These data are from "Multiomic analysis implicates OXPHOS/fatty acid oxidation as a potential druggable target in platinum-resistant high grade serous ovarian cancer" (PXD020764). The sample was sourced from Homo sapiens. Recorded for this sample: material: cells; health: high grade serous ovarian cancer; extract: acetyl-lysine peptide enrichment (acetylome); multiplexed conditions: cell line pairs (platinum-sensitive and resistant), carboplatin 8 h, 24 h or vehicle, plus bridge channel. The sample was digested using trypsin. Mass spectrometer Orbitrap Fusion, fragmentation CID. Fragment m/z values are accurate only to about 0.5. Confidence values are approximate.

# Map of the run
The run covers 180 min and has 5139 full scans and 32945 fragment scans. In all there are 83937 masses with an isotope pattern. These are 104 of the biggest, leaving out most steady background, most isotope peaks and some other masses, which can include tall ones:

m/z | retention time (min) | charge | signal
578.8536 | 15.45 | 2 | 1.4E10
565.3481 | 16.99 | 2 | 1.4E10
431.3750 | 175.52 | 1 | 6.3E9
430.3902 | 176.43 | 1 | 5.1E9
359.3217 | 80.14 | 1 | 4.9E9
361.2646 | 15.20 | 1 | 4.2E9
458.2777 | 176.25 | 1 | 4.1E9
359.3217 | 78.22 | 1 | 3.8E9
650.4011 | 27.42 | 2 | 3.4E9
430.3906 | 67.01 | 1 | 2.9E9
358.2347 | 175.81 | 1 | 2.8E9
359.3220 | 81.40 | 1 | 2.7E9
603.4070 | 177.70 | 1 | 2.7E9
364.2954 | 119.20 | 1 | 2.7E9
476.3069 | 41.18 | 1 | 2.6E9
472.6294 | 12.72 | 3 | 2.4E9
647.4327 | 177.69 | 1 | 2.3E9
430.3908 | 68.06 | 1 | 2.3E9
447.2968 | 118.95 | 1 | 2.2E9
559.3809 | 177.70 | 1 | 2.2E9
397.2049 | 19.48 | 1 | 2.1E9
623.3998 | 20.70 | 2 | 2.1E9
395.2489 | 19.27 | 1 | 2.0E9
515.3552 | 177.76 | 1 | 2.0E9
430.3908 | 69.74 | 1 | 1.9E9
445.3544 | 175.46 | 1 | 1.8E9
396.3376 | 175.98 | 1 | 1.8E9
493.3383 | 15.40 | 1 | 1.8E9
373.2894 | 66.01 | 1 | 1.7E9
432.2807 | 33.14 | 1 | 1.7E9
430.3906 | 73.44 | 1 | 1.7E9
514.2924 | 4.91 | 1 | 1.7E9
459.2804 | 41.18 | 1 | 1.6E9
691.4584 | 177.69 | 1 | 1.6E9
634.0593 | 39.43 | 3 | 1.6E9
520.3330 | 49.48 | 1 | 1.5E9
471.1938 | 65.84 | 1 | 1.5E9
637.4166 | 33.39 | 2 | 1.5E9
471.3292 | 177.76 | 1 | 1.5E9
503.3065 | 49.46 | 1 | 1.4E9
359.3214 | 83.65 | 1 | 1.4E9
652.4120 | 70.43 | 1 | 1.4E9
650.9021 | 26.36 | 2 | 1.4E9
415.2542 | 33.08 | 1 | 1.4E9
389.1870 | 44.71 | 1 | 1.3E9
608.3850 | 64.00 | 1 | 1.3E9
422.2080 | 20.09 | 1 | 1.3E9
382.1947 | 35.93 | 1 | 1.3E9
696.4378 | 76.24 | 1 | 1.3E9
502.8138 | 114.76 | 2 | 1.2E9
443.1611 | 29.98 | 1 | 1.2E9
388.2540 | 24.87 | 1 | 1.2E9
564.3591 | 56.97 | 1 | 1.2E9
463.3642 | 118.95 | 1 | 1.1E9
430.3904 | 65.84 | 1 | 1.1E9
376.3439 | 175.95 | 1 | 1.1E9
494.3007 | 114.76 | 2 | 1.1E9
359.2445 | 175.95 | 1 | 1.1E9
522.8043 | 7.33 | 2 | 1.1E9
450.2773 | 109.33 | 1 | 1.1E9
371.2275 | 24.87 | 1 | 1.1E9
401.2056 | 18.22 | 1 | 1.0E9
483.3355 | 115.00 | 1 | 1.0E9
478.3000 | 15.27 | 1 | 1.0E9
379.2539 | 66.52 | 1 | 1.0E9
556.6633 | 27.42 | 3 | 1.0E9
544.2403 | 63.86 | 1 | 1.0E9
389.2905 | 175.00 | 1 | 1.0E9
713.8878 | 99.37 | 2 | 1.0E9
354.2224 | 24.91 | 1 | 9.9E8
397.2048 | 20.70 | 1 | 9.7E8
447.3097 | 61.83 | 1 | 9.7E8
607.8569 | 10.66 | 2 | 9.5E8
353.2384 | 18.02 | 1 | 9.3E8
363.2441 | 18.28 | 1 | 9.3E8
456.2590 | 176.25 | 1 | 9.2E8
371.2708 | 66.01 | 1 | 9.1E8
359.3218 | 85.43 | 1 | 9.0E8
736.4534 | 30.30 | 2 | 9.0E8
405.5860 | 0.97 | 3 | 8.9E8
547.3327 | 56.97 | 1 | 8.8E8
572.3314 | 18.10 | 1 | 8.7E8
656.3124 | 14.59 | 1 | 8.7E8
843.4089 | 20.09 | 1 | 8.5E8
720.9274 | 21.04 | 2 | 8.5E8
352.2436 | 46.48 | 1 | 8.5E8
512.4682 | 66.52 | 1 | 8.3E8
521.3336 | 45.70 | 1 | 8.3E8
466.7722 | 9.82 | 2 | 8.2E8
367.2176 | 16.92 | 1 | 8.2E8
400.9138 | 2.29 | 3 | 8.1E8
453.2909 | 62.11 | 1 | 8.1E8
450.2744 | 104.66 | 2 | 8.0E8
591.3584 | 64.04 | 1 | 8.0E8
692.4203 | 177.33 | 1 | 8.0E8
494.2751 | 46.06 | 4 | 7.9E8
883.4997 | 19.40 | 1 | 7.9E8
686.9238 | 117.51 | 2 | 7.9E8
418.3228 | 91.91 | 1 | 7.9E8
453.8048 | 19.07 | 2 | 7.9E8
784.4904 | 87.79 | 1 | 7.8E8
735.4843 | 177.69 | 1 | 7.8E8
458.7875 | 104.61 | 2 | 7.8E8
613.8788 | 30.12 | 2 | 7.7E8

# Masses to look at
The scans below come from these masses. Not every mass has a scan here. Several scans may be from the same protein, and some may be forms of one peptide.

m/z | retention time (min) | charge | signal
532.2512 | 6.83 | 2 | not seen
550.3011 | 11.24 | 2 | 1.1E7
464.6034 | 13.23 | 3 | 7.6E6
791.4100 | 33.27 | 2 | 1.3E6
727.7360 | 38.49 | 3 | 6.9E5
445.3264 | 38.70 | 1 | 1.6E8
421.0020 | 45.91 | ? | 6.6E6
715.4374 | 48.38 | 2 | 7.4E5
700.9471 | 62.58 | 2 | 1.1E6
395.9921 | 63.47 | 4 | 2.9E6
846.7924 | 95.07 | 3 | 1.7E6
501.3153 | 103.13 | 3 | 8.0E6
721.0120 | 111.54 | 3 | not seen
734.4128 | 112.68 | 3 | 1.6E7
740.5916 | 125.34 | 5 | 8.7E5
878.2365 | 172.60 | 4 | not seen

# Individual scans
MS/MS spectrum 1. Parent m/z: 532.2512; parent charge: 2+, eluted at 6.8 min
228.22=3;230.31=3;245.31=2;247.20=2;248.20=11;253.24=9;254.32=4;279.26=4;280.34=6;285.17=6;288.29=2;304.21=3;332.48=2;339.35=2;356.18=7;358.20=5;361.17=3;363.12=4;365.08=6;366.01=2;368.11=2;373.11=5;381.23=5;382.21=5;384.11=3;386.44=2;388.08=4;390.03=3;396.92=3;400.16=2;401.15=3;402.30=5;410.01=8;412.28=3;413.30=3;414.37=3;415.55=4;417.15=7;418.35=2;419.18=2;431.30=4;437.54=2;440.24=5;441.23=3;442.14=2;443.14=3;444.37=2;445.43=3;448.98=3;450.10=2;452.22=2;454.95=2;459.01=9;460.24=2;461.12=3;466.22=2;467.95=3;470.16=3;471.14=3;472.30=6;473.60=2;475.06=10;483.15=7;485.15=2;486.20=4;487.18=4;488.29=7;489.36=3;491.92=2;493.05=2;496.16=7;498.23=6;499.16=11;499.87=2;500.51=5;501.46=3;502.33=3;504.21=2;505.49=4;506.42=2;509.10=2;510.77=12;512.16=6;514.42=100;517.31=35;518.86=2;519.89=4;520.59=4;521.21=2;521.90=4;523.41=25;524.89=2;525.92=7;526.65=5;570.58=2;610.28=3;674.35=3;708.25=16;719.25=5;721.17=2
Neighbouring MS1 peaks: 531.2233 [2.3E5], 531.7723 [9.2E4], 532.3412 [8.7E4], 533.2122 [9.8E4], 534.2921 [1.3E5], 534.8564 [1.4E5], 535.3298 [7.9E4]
ID: unknown

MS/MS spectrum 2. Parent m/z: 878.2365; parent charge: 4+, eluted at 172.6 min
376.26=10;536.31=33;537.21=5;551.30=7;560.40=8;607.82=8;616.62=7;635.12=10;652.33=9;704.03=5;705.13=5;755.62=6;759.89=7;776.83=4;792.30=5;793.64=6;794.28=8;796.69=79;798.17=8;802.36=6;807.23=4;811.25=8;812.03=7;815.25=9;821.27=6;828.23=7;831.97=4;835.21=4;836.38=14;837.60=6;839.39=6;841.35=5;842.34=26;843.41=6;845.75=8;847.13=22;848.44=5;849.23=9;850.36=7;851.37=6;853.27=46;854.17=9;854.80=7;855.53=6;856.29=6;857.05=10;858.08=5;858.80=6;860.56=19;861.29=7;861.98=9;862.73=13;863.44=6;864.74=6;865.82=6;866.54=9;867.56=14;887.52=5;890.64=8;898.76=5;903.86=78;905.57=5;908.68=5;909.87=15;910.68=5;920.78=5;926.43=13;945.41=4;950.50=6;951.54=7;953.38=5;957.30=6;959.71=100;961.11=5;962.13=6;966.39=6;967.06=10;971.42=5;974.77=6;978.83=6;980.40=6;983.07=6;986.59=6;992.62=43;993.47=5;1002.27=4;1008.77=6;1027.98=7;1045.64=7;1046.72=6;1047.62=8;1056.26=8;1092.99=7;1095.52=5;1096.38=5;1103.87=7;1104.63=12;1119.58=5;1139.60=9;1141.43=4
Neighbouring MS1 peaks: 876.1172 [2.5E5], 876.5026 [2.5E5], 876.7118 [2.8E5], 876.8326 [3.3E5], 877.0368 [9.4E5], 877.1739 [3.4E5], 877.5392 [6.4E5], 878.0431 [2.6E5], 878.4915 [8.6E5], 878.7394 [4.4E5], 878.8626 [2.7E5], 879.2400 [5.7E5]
ID: (tmt)-FLDGNELTLADC(cam)NLLPK(ac)LHIVQVVC(cam)K(tmt)
ID confidence: near certain
Source protein: Chloride intracellular channel protein 1 (CLIC1, O00299)
Annotated peaks:
m/z 796.69: y11²⁺
m/z 903.86: b14²⁺
m/z 853.27: y12²⁺
m/z 992.62: b24³⁺
m/z 536.31: y2
m/z 847.13: b13²⁺
m/z 909.87: y13²⁺
m/z 926.43: b22³⁺
m/z 862.73: y5
m/z 376.26: y1
m/z 967.06: y14²⁺
m/z 1139.60: y17²⁺
m/z 560.40: b8²⁺
m/z 537.21: y2 isotope
m/z 905.57: b6
m/z 1119.58: b8

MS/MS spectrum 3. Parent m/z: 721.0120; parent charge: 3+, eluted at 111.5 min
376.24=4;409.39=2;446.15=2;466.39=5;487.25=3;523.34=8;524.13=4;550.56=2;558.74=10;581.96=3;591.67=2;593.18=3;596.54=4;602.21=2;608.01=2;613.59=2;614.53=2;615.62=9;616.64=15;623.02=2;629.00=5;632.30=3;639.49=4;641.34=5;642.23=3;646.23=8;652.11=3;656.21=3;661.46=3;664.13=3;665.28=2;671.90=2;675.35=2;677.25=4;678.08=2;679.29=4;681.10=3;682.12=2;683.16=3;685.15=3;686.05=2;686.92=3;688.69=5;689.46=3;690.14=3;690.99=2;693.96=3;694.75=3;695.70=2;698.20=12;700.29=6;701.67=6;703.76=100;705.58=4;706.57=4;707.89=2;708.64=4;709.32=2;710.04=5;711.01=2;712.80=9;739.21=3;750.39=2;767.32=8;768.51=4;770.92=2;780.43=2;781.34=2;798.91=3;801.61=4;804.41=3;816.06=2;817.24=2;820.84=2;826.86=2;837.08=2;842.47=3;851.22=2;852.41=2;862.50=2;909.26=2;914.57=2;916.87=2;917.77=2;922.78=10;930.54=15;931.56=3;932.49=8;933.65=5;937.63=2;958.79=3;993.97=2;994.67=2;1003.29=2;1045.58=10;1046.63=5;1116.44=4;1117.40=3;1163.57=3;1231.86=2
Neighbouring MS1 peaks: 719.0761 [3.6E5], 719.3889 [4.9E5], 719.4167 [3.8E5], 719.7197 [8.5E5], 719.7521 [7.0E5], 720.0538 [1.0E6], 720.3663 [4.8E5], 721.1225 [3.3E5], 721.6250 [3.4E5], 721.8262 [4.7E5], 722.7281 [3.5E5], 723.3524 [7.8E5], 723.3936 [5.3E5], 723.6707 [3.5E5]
ID: (tmt)-TYFYQLWYDQDYAR
ID confidence: near certain
Source protein: DNA (cytosine-5)-methyltransferase 1 (DNMT1, P26358)
Annotated peaks:
m/z 930.54: y7
m/z 616.64: b7²⁺
m/z 698.20: b8²⁺
m/z 1045.58: b6
m/z 558.74: y8²⁺
m/z 615.62: y9²⁺
m/z 523.34: b6²⁺
m/z 767.32: y6
m/z 932.49: b5
m/z 641.34: b3
m/z 933.65: b5 isotope
m/z 1046.63: b6 isotope
m/z 1116.44: y8
m/z 768.51: y6 isotope
m/z 804.41: b4
m/z 931.56: y7 isotope
m/z 1117.40: y8 isotope
m/z 642.23: b3 isotope

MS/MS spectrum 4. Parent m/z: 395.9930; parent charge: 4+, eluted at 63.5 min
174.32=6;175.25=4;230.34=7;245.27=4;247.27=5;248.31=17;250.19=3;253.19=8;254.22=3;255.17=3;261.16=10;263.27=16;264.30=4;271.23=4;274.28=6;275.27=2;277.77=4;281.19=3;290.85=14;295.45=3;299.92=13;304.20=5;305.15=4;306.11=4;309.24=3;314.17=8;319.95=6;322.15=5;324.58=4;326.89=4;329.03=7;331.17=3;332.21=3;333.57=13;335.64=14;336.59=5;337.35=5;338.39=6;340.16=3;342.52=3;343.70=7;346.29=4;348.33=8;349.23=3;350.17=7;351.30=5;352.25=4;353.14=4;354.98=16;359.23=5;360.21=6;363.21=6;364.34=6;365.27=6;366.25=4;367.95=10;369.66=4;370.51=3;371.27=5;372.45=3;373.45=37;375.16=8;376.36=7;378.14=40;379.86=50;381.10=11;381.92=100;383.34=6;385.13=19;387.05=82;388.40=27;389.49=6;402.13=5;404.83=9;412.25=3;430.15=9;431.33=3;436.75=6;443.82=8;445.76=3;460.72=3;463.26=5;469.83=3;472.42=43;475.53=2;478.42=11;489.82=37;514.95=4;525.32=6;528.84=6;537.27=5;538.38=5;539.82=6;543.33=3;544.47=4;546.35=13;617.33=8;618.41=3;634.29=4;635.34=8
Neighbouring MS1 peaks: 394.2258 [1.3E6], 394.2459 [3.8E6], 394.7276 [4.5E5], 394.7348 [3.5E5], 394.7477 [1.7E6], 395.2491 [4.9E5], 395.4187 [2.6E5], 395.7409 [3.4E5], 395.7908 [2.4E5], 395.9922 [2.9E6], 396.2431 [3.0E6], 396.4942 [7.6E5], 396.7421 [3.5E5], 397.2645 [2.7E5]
ID: no confident match

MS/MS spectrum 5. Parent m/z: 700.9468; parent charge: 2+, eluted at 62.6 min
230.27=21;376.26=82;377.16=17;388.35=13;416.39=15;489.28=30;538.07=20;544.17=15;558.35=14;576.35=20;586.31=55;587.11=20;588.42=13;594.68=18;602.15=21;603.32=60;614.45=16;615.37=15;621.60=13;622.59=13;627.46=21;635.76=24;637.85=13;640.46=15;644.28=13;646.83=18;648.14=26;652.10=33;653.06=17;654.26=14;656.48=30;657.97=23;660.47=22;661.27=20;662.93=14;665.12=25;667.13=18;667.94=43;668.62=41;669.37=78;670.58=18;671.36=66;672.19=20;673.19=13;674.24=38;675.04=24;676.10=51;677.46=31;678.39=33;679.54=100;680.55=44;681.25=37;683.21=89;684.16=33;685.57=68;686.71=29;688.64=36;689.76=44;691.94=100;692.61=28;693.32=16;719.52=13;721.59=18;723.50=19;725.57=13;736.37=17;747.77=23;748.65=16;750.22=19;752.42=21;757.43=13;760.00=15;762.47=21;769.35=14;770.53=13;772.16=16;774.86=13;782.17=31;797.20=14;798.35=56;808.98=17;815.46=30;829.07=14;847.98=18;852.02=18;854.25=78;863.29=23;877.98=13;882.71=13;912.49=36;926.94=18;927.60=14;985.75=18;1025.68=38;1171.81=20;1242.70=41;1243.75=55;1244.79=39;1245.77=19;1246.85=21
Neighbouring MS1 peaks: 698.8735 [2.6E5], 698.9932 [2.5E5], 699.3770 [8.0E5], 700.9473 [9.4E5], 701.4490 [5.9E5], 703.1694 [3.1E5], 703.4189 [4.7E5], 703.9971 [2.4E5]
ID: (tmt)-GEK(ac)LVNLK(tmt)
ID confidence: toss-up
Source protein: Acetyl-coenzyme A synthetase, cytoplasmic (ACSS2, Q9NR19), if the peptide is right
Annotated peaks:
m/z 691.94: p-H2O²⁺
m/z 376.26: y1
m/z 603.32: y3
m/z 798.35: b5
m/z 586.31: b3
m/z 1025.68: b7
m/z 912.49: b6
m/z 815.46: y5
m/z 489.28: y2
m/z 985.75: y6
m/z 377.16: y1 isotope
m/z 558.35: a3

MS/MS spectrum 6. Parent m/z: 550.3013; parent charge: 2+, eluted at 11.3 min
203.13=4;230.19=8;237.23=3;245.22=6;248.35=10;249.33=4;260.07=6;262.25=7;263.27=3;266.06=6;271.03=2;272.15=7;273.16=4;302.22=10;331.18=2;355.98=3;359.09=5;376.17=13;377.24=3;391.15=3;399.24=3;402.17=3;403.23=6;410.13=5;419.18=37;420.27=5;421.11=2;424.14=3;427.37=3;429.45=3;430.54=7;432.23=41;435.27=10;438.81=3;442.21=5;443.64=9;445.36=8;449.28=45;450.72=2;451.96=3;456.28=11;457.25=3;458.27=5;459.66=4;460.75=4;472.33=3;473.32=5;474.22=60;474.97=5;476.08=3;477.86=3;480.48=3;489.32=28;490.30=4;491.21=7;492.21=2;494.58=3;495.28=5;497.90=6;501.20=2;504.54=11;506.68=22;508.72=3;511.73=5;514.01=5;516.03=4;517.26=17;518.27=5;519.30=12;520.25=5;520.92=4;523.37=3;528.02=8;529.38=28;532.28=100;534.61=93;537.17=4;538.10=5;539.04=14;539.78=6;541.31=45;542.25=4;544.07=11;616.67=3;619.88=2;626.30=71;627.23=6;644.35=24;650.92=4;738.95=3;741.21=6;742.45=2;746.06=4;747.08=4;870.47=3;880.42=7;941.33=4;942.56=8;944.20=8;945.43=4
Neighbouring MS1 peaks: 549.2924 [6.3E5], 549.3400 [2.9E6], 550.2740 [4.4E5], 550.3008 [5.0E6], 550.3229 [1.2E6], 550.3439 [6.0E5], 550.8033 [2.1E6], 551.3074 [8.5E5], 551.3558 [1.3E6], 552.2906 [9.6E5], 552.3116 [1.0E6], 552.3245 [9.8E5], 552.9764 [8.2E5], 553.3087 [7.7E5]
ID: no peptide assigned

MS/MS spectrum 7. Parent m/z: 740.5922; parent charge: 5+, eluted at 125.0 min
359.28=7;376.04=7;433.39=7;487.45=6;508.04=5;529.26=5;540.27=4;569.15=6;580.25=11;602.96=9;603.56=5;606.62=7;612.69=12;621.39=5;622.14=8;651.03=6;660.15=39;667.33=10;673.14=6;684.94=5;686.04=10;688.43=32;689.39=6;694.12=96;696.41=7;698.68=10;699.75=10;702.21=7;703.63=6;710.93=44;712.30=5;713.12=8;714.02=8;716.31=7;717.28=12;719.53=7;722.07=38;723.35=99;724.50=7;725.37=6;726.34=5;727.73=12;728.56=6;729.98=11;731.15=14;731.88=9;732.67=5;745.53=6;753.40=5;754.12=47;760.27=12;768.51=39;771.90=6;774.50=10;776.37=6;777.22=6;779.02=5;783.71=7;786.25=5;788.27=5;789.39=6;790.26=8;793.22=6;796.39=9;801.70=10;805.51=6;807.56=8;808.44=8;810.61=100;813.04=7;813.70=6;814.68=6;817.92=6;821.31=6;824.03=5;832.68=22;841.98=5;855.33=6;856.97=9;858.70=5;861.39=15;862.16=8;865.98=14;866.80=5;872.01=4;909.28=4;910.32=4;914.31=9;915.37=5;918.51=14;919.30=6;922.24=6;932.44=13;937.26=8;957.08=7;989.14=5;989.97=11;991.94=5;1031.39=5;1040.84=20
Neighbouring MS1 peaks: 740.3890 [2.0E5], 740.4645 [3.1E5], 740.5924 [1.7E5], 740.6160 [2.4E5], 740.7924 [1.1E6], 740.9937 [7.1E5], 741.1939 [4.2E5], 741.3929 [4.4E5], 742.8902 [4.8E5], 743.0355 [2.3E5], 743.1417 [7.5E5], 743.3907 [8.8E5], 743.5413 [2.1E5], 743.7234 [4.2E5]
ID: (tmt)-QVFGQTTIHQHIPFNWDSEFVQLHFGK(tmt)
ID confidence: near certain
Source protein: Electrogenic aspartate/glutamate antiporter SLC25A13, mitochondrial (SLC25A13, Q9UJS0)
Annotated peaks:
m/z 810.61: b12²⁺
m/z 694.12: y15³⁺
m/z 754.12: b11²⁺
m/z 710.93: y10²⁺
m/z 660.15: b15³⁺
m/z 768.51: y11²⁺
m/z 722.07: b16³⁺
m/z 832.68: b19³⁺
m/z 1040.84: y15²⁺ or b24³⁺
m/z 918.51: y13²⁺
m/z 865.98: y19³⁺
m/z 932.44: b14²⁺
m/z 717.28: y4
m/z 580.25: y3
m/z 989.97: b15²⁺
m/z 731.88: y16³⁺
m/z 602.96: y8²⁺
m/z 433.39: y2
m/z 789.39: b5

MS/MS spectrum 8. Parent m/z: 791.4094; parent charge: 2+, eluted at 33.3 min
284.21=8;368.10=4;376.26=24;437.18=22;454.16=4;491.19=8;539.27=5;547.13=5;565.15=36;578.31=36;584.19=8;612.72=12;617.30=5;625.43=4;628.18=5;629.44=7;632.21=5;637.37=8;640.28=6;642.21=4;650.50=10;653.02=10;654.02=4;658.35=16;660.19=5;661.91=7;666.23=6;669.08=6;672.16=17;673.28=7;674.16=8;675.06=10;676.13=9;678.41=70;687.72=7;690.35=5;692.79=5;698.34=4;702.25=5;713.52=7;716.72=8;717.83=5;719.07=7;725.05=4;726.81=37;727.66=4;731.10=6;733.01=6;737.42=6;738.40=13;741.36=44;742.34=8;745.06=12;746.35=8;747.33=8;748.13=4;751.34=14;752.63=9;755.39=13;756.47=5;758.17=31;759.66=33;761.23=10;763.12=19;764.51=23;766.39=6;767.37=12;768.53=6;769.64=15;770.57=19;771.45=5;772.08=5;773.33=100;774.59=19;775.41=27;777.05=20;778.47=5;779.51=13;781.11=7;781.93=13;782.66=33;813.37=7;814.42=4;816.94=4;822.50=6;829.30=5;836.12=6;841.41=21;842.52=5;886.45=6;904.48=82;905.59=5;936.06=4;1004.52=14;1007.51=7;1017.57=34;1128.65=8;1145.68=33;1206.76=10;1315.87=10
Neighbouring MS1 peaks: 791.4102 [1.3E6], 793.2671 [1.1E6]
ID: (ac)-SHK(ac)QIYYSDK(tmt)
ID confidence: near certain
Source protein: Cyclin-dependent kinases regulatory subunit 1 (CKS1B, P61024)
Annotated peaks:
m/z 904.48: y5
m/z 678.41: b5
m/z 741.36: y4
m/z 726.81: y9²⁺
m/z 565.15: b4
m/z 578.31: y3
m/z 1017.57: y6
m/z 1145.68: y7
m/z 782.66: p-H2O²⁺
m/z 376.26: y1
m/z 437.18: b3
m/z 841.41: b6
m/z 658.35: y8²⁺
m/z 1004.52: b7
m/z 1128.65: y7-NH3
m/z 742.34: y4 isotope
m/z 491.19: y2
m/z 813.37: a6
m/z 886.45: y5-H2O
m/z 842.52: b6 isotope
m/z 905.59: y5 isotope

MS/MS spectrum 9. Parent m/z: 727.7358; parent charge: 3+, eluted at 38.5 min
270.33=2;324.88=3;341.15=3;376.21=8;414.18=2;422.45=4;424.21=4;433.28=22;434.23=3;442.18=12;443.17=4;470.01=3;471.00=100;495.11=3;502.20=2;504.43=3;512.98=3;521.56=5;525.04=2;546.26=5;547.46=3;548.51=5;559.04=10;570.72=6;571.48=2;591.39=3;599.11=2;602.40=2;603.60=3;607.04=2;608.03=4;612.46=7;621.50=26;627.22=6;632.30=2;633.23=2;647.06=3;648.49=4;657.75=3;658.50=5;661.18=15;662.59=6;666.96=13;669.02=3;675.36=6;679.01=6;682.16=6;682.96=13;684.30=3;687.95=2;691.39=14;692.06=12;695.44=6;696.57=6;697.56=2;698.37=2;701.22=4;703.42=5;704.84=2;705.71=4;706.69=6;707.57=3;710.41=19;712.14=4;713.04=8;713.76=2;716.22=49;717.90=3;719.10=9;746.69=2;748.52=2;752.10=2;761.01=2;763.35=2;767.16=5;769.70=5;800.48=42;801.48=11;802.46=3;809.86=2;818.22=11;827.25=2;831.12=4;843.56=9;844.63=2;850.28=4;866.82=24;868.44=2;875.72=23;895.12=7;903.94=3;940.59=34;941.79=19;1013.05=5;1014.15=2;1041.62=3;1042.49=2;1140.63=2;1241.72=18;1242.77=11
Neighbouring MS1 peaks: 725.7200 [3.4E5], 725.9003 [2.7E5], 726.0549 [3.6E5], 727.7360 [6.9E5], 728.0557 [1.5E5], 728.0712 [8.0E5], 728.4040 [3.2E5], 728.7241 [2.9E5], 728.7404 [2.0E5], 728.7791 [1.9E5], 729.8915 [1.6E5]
ID: (tmt)-QSNVAAPGDATPPAEK(ac)K(tmt)
ID confidence: near certain
Source protein: Serine/threonine-protein phosphatase 1 regulatory subunit 10 (PPP1R10, Q96QC0)
Annotated peaks:
m/z 471.00: y6²⁺
m/z 800.48: b6
m/z 940.59: y6
m/z 621.50: b11²⁺
m/z 1241.72: b11
m/z 691.39: y11²⁺
m/z 1242.77: b11 isotope
m/z 801.48: b6 isotope
m/z 818.22: b15²⁺
m/z 843.56: y5
m/z 376.21: y1
m/z 675.36: y3
m/z 1041.62: y7
m/z 844.63: y5 isotope
m/z 1140.63: b10
m/z 1042.49: y7 isotope

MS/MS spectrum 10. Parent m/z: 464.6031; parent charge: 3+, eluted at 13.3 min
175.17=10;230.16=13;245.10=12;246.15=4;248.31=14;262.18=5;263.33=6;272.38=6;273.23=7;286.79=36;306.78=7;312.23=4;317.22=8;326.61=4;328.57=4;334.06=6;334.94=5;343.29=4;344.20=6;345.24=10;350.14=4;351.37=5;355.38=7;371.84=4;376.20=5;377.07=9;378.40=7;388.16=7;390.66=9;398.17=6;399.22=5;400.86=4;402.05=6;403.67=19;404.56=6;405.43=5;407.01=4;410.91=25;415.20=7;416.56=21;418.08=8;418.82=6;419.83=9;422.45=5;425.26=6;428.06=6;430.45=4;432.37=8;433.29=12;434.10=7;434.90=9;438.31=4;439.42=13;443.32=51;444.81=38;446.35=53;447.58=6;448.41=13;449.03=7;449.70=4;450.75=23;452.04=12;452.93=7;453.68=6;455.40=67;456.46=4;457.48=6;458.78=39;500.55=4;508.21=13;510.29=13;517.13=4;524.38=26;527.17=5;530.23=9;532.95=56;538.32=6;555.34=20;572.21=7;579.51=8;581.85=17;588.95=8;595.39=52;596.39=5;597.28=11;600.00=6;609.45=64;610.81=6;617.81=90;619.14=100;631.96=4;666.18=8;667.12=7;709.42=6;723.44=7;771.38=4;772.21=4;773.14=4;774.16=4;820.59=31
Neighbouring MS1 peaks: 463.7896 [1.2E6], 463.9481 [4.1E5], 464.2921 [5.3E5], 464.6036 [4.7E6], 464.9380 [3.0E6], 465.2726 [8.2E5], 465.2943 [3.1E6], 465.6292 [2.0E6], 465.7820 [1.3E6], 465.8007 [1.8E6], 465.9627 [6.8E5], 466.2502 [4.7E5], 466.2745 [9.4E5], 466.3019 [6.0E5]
ID: (tmt)-SVRPGASYK(ac)R
ID confidence: near certain
Source protein: Periphilin-1 (PPHLN1, Q8NEY8)
Annotated peaks:
m/z 609.45: b9²⁺
m/z 595.39: y4
m/z 458.78: p-H2O³⁺
m/z 286.79: b3²⁺
m/z 820.59: y7
m/z 524.38: b8²⁺
m/z 410.91: y7²⁺
m/z 416.56: b2
m/z 555.34: b3-NH3
m/z 508.21: y3
m/z 345.24: y2
m/z 175.17: y1
m/z 317.22: b1
m/z 723.44: y6
m/z 596.39: y4 isotope

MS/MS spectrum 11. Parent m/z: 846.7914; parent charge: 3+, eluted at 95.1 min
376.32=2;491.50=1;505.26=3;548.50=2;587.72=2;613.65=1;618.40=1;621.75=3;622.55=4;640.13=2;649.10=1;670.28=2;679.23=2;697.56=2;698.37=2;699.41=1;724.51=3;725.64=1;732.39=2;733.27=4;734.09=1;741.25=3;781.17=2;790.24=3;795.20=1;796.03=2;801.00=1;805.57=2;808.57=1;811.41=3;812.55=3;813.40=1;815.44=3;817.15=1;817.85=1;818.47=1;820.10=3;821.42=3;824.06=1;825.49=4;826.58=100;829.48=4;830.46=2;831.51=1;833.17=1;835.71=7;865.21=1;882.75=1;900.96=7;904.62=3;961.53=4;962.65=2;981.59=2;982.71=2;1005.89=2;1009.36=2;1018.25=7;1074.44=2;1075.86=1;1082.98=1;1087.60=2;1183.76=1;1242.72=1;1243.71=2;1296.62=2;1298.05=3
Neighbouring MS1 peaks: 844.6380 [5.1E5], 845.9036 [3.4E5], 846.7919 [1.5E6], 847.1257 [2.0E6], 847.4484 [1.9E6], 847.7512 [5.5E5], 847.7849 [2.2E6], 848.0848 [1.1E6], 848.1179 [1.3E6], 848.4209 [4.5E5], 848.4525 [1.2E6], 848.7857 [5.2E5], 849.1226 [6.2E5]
ID: (tmt)-FSAYIK(ac)NSNPALNDNLEK(tmt)
ID confidence: near certain
Source protein: Chloride intracellular channel protein 1 (CLIC1, O00299)
Annotated peaks:
m/z 829.48: y5-H2O
m/z 961.53: y6
m/z 505.26: y2
m/z 811.41: b5
m/z 621.75: y9²⁺
m/z 732.39: y4
m/z 981.59: b6
m/z 376.32: y1
m/z 962.65: y6 isotope
m/z 1296.62: b9
m/z 982.71: b6 isotope
m/z 830.46: y5-H2O isotope

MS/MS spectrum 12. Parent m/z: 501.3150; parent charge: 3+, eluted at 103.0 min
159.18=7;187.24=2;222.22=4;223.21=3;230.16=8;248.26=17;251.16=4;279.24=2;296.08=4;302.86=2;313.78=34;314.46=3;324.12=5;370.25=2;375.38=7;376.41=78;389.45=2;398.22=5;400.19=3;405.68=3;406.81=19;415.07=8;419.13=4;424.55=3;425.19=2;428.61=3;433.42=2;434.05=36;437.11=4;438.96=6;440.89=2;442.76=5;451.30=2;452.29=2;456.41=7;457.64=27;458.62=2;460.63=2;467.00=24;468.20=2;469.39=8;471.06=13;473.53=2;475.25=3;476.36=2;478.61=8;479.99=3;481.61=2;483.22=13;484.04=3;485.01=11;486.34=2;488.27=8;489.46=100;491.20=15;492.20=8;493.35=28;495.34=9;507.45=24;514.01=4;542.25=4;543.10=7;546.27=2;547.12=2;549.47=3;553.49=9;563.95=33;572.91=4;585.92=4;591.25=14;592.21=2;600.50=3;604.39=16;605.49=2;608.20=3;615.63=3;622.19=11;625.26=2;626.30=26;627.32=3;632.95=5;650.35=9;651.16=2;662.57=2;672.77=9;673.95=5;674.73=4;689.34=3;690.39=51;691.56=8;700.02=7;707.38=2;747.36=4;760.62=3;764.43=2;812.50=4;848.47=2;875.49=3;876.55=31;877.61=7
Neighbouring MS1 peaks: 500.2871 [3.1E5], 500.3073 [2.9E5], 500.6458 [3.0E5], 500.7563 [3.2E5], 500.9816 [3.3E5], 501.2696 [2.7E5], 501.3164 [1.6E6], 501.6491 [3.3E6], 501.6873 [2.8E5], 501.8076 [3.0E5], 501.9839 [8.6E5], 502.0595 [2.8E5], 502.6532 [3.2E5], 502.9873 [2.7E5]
ID: (tmt)-FTIVWHLK(tmt)
ID confidence: near certain
Source protein: Transmembrane protein 87B (TMEM87B, Q96K49)
Annotated peaks:
m/z 489.46: y2
m/z 376.41: y1
m/z 690.39: b4
m/z 313.78: y3²⁺
m/z 876.55: b5
m/z 626.30: y3
m/z 507.45: b6²⁺
m/z 406.81: y4²⁺
m/z 591.25: b3
m/z 495.34: p-H2O³⁺
m/z 691.56: b4 isotope
m/z 877.61: b5 isotope
m/z 159.18: immonium W
m/z 812.50: y4
m/z 627.32: y3 isotope
m/z 592.21: b3 isotope

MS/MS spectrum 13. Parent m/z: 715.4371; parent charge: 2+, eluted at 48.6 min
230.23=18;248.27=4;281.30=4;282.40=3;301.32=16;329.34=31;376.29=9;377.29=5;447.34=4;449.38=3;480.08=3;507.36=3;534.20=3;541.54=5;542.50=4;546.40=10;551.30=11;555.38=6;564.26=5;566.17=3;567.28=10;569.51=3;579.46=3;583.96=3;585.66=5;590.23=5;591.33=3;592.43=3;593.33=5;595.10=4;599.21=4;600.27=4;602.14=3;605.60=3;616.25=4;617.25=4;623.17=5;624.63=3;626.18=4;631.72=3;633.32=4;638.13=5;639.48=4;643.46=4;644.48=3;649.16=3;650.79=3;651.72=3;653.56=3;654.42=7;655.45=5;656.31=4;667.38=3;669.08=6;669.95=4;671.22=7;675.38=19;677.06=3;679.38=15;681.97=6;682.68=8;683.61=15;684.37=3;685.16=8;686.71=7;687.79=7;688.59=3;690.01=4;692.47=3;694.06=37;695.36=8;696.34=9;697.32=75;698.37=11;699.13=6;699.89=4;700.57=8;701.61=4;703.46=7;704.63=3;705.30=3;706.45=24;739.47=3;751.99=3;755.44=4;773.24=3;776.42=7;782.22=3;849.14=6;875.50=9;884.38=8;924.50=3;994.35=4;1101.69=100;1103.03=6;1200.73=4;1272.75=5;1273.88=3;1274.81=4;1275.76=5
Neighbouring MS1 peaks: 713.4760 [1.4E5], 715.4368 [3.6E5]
ID: (tmt)-VPEVTEK(ac)K(tmt)
ID confidence: near certain
Source protein: Protein cholesin (CHLSN, Q9BRJ6)
Annotated peaks:
m/z 1101.69: y7
m/z 329.34: b1
m/z 706.45: p-H2O²⁺
m/z 675.38: y3
m/z 301.32: a1
m/z 551.30: y7²⁺
m/z 546.40: y2
m/z 376.29: y1
m/z 875.50: y5
m/z 776.42: y4
m/z 654.42: b4
m/z 555.38: b3
m/z 755.44: b5

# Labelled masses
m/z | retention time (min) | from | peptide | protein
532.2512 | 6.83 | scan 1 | unassigned | -
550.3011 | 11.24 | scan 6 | unassigned | -
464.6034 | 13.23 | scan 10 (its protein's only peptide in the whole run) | (tmt)-SVRPGASYK(ac)R | PPHLN1 (rests on one peptide)
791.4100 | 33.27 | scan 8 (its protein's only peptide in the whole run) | (ac)-SHK(ac)QIYYSDK(tmt) | CKS1B (rests on one peptide)
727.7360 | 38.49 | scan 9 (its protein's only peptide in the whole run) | (tmt)-QSNVAAPGDATPPAEK(ac)K(tmt) | PPP1R10 (rests on one peptide)
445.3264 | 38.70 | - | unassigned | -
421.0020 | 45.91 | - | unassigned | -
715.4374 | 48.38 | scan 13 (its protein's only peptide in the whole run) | (tmt)-VPEVTEK(ac)K(tmt) | CHLSN (rests on one peptide)
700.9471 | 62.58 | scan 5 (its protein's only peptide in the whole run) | (tmt)-GEK(ac)LVNLK(tmt) (uncertain) | ACSS2, if the peptide is right (rests on one peptide)
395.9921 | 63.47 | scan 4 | unassigned | -
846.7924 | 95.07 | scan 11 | (tmt)-FSAYIK(ac)NSNPALNDNLEK(tmt) | CLIC1
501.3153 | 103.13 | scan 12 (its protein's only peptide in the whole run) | (tmt)-FTIVWHLK(tmt) | TMEM87B (rests on one peptide)
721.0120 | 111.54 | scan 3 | (tmt)-TYFYQLWYDQDYAR | DNMT1
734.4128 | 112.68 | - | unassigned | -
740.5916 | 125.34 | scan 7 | (tmt)-QVFGQTTIHQHIPFNWDSEFVQLHFGK(tmt) | SLC25A13
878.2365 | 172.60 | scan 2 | (tmt)-FLDGNELTLADC(cam)NLLPK(ac)LHIVQVVC(cam)K(tmt) | CLIC1

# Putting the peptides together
- Scans 2 and 11: 2 peptides of Chloride intracellular channel protein 1 (CLIC1, O00299). These scans cover residues 114-131 and 167-192 of its 241 residues.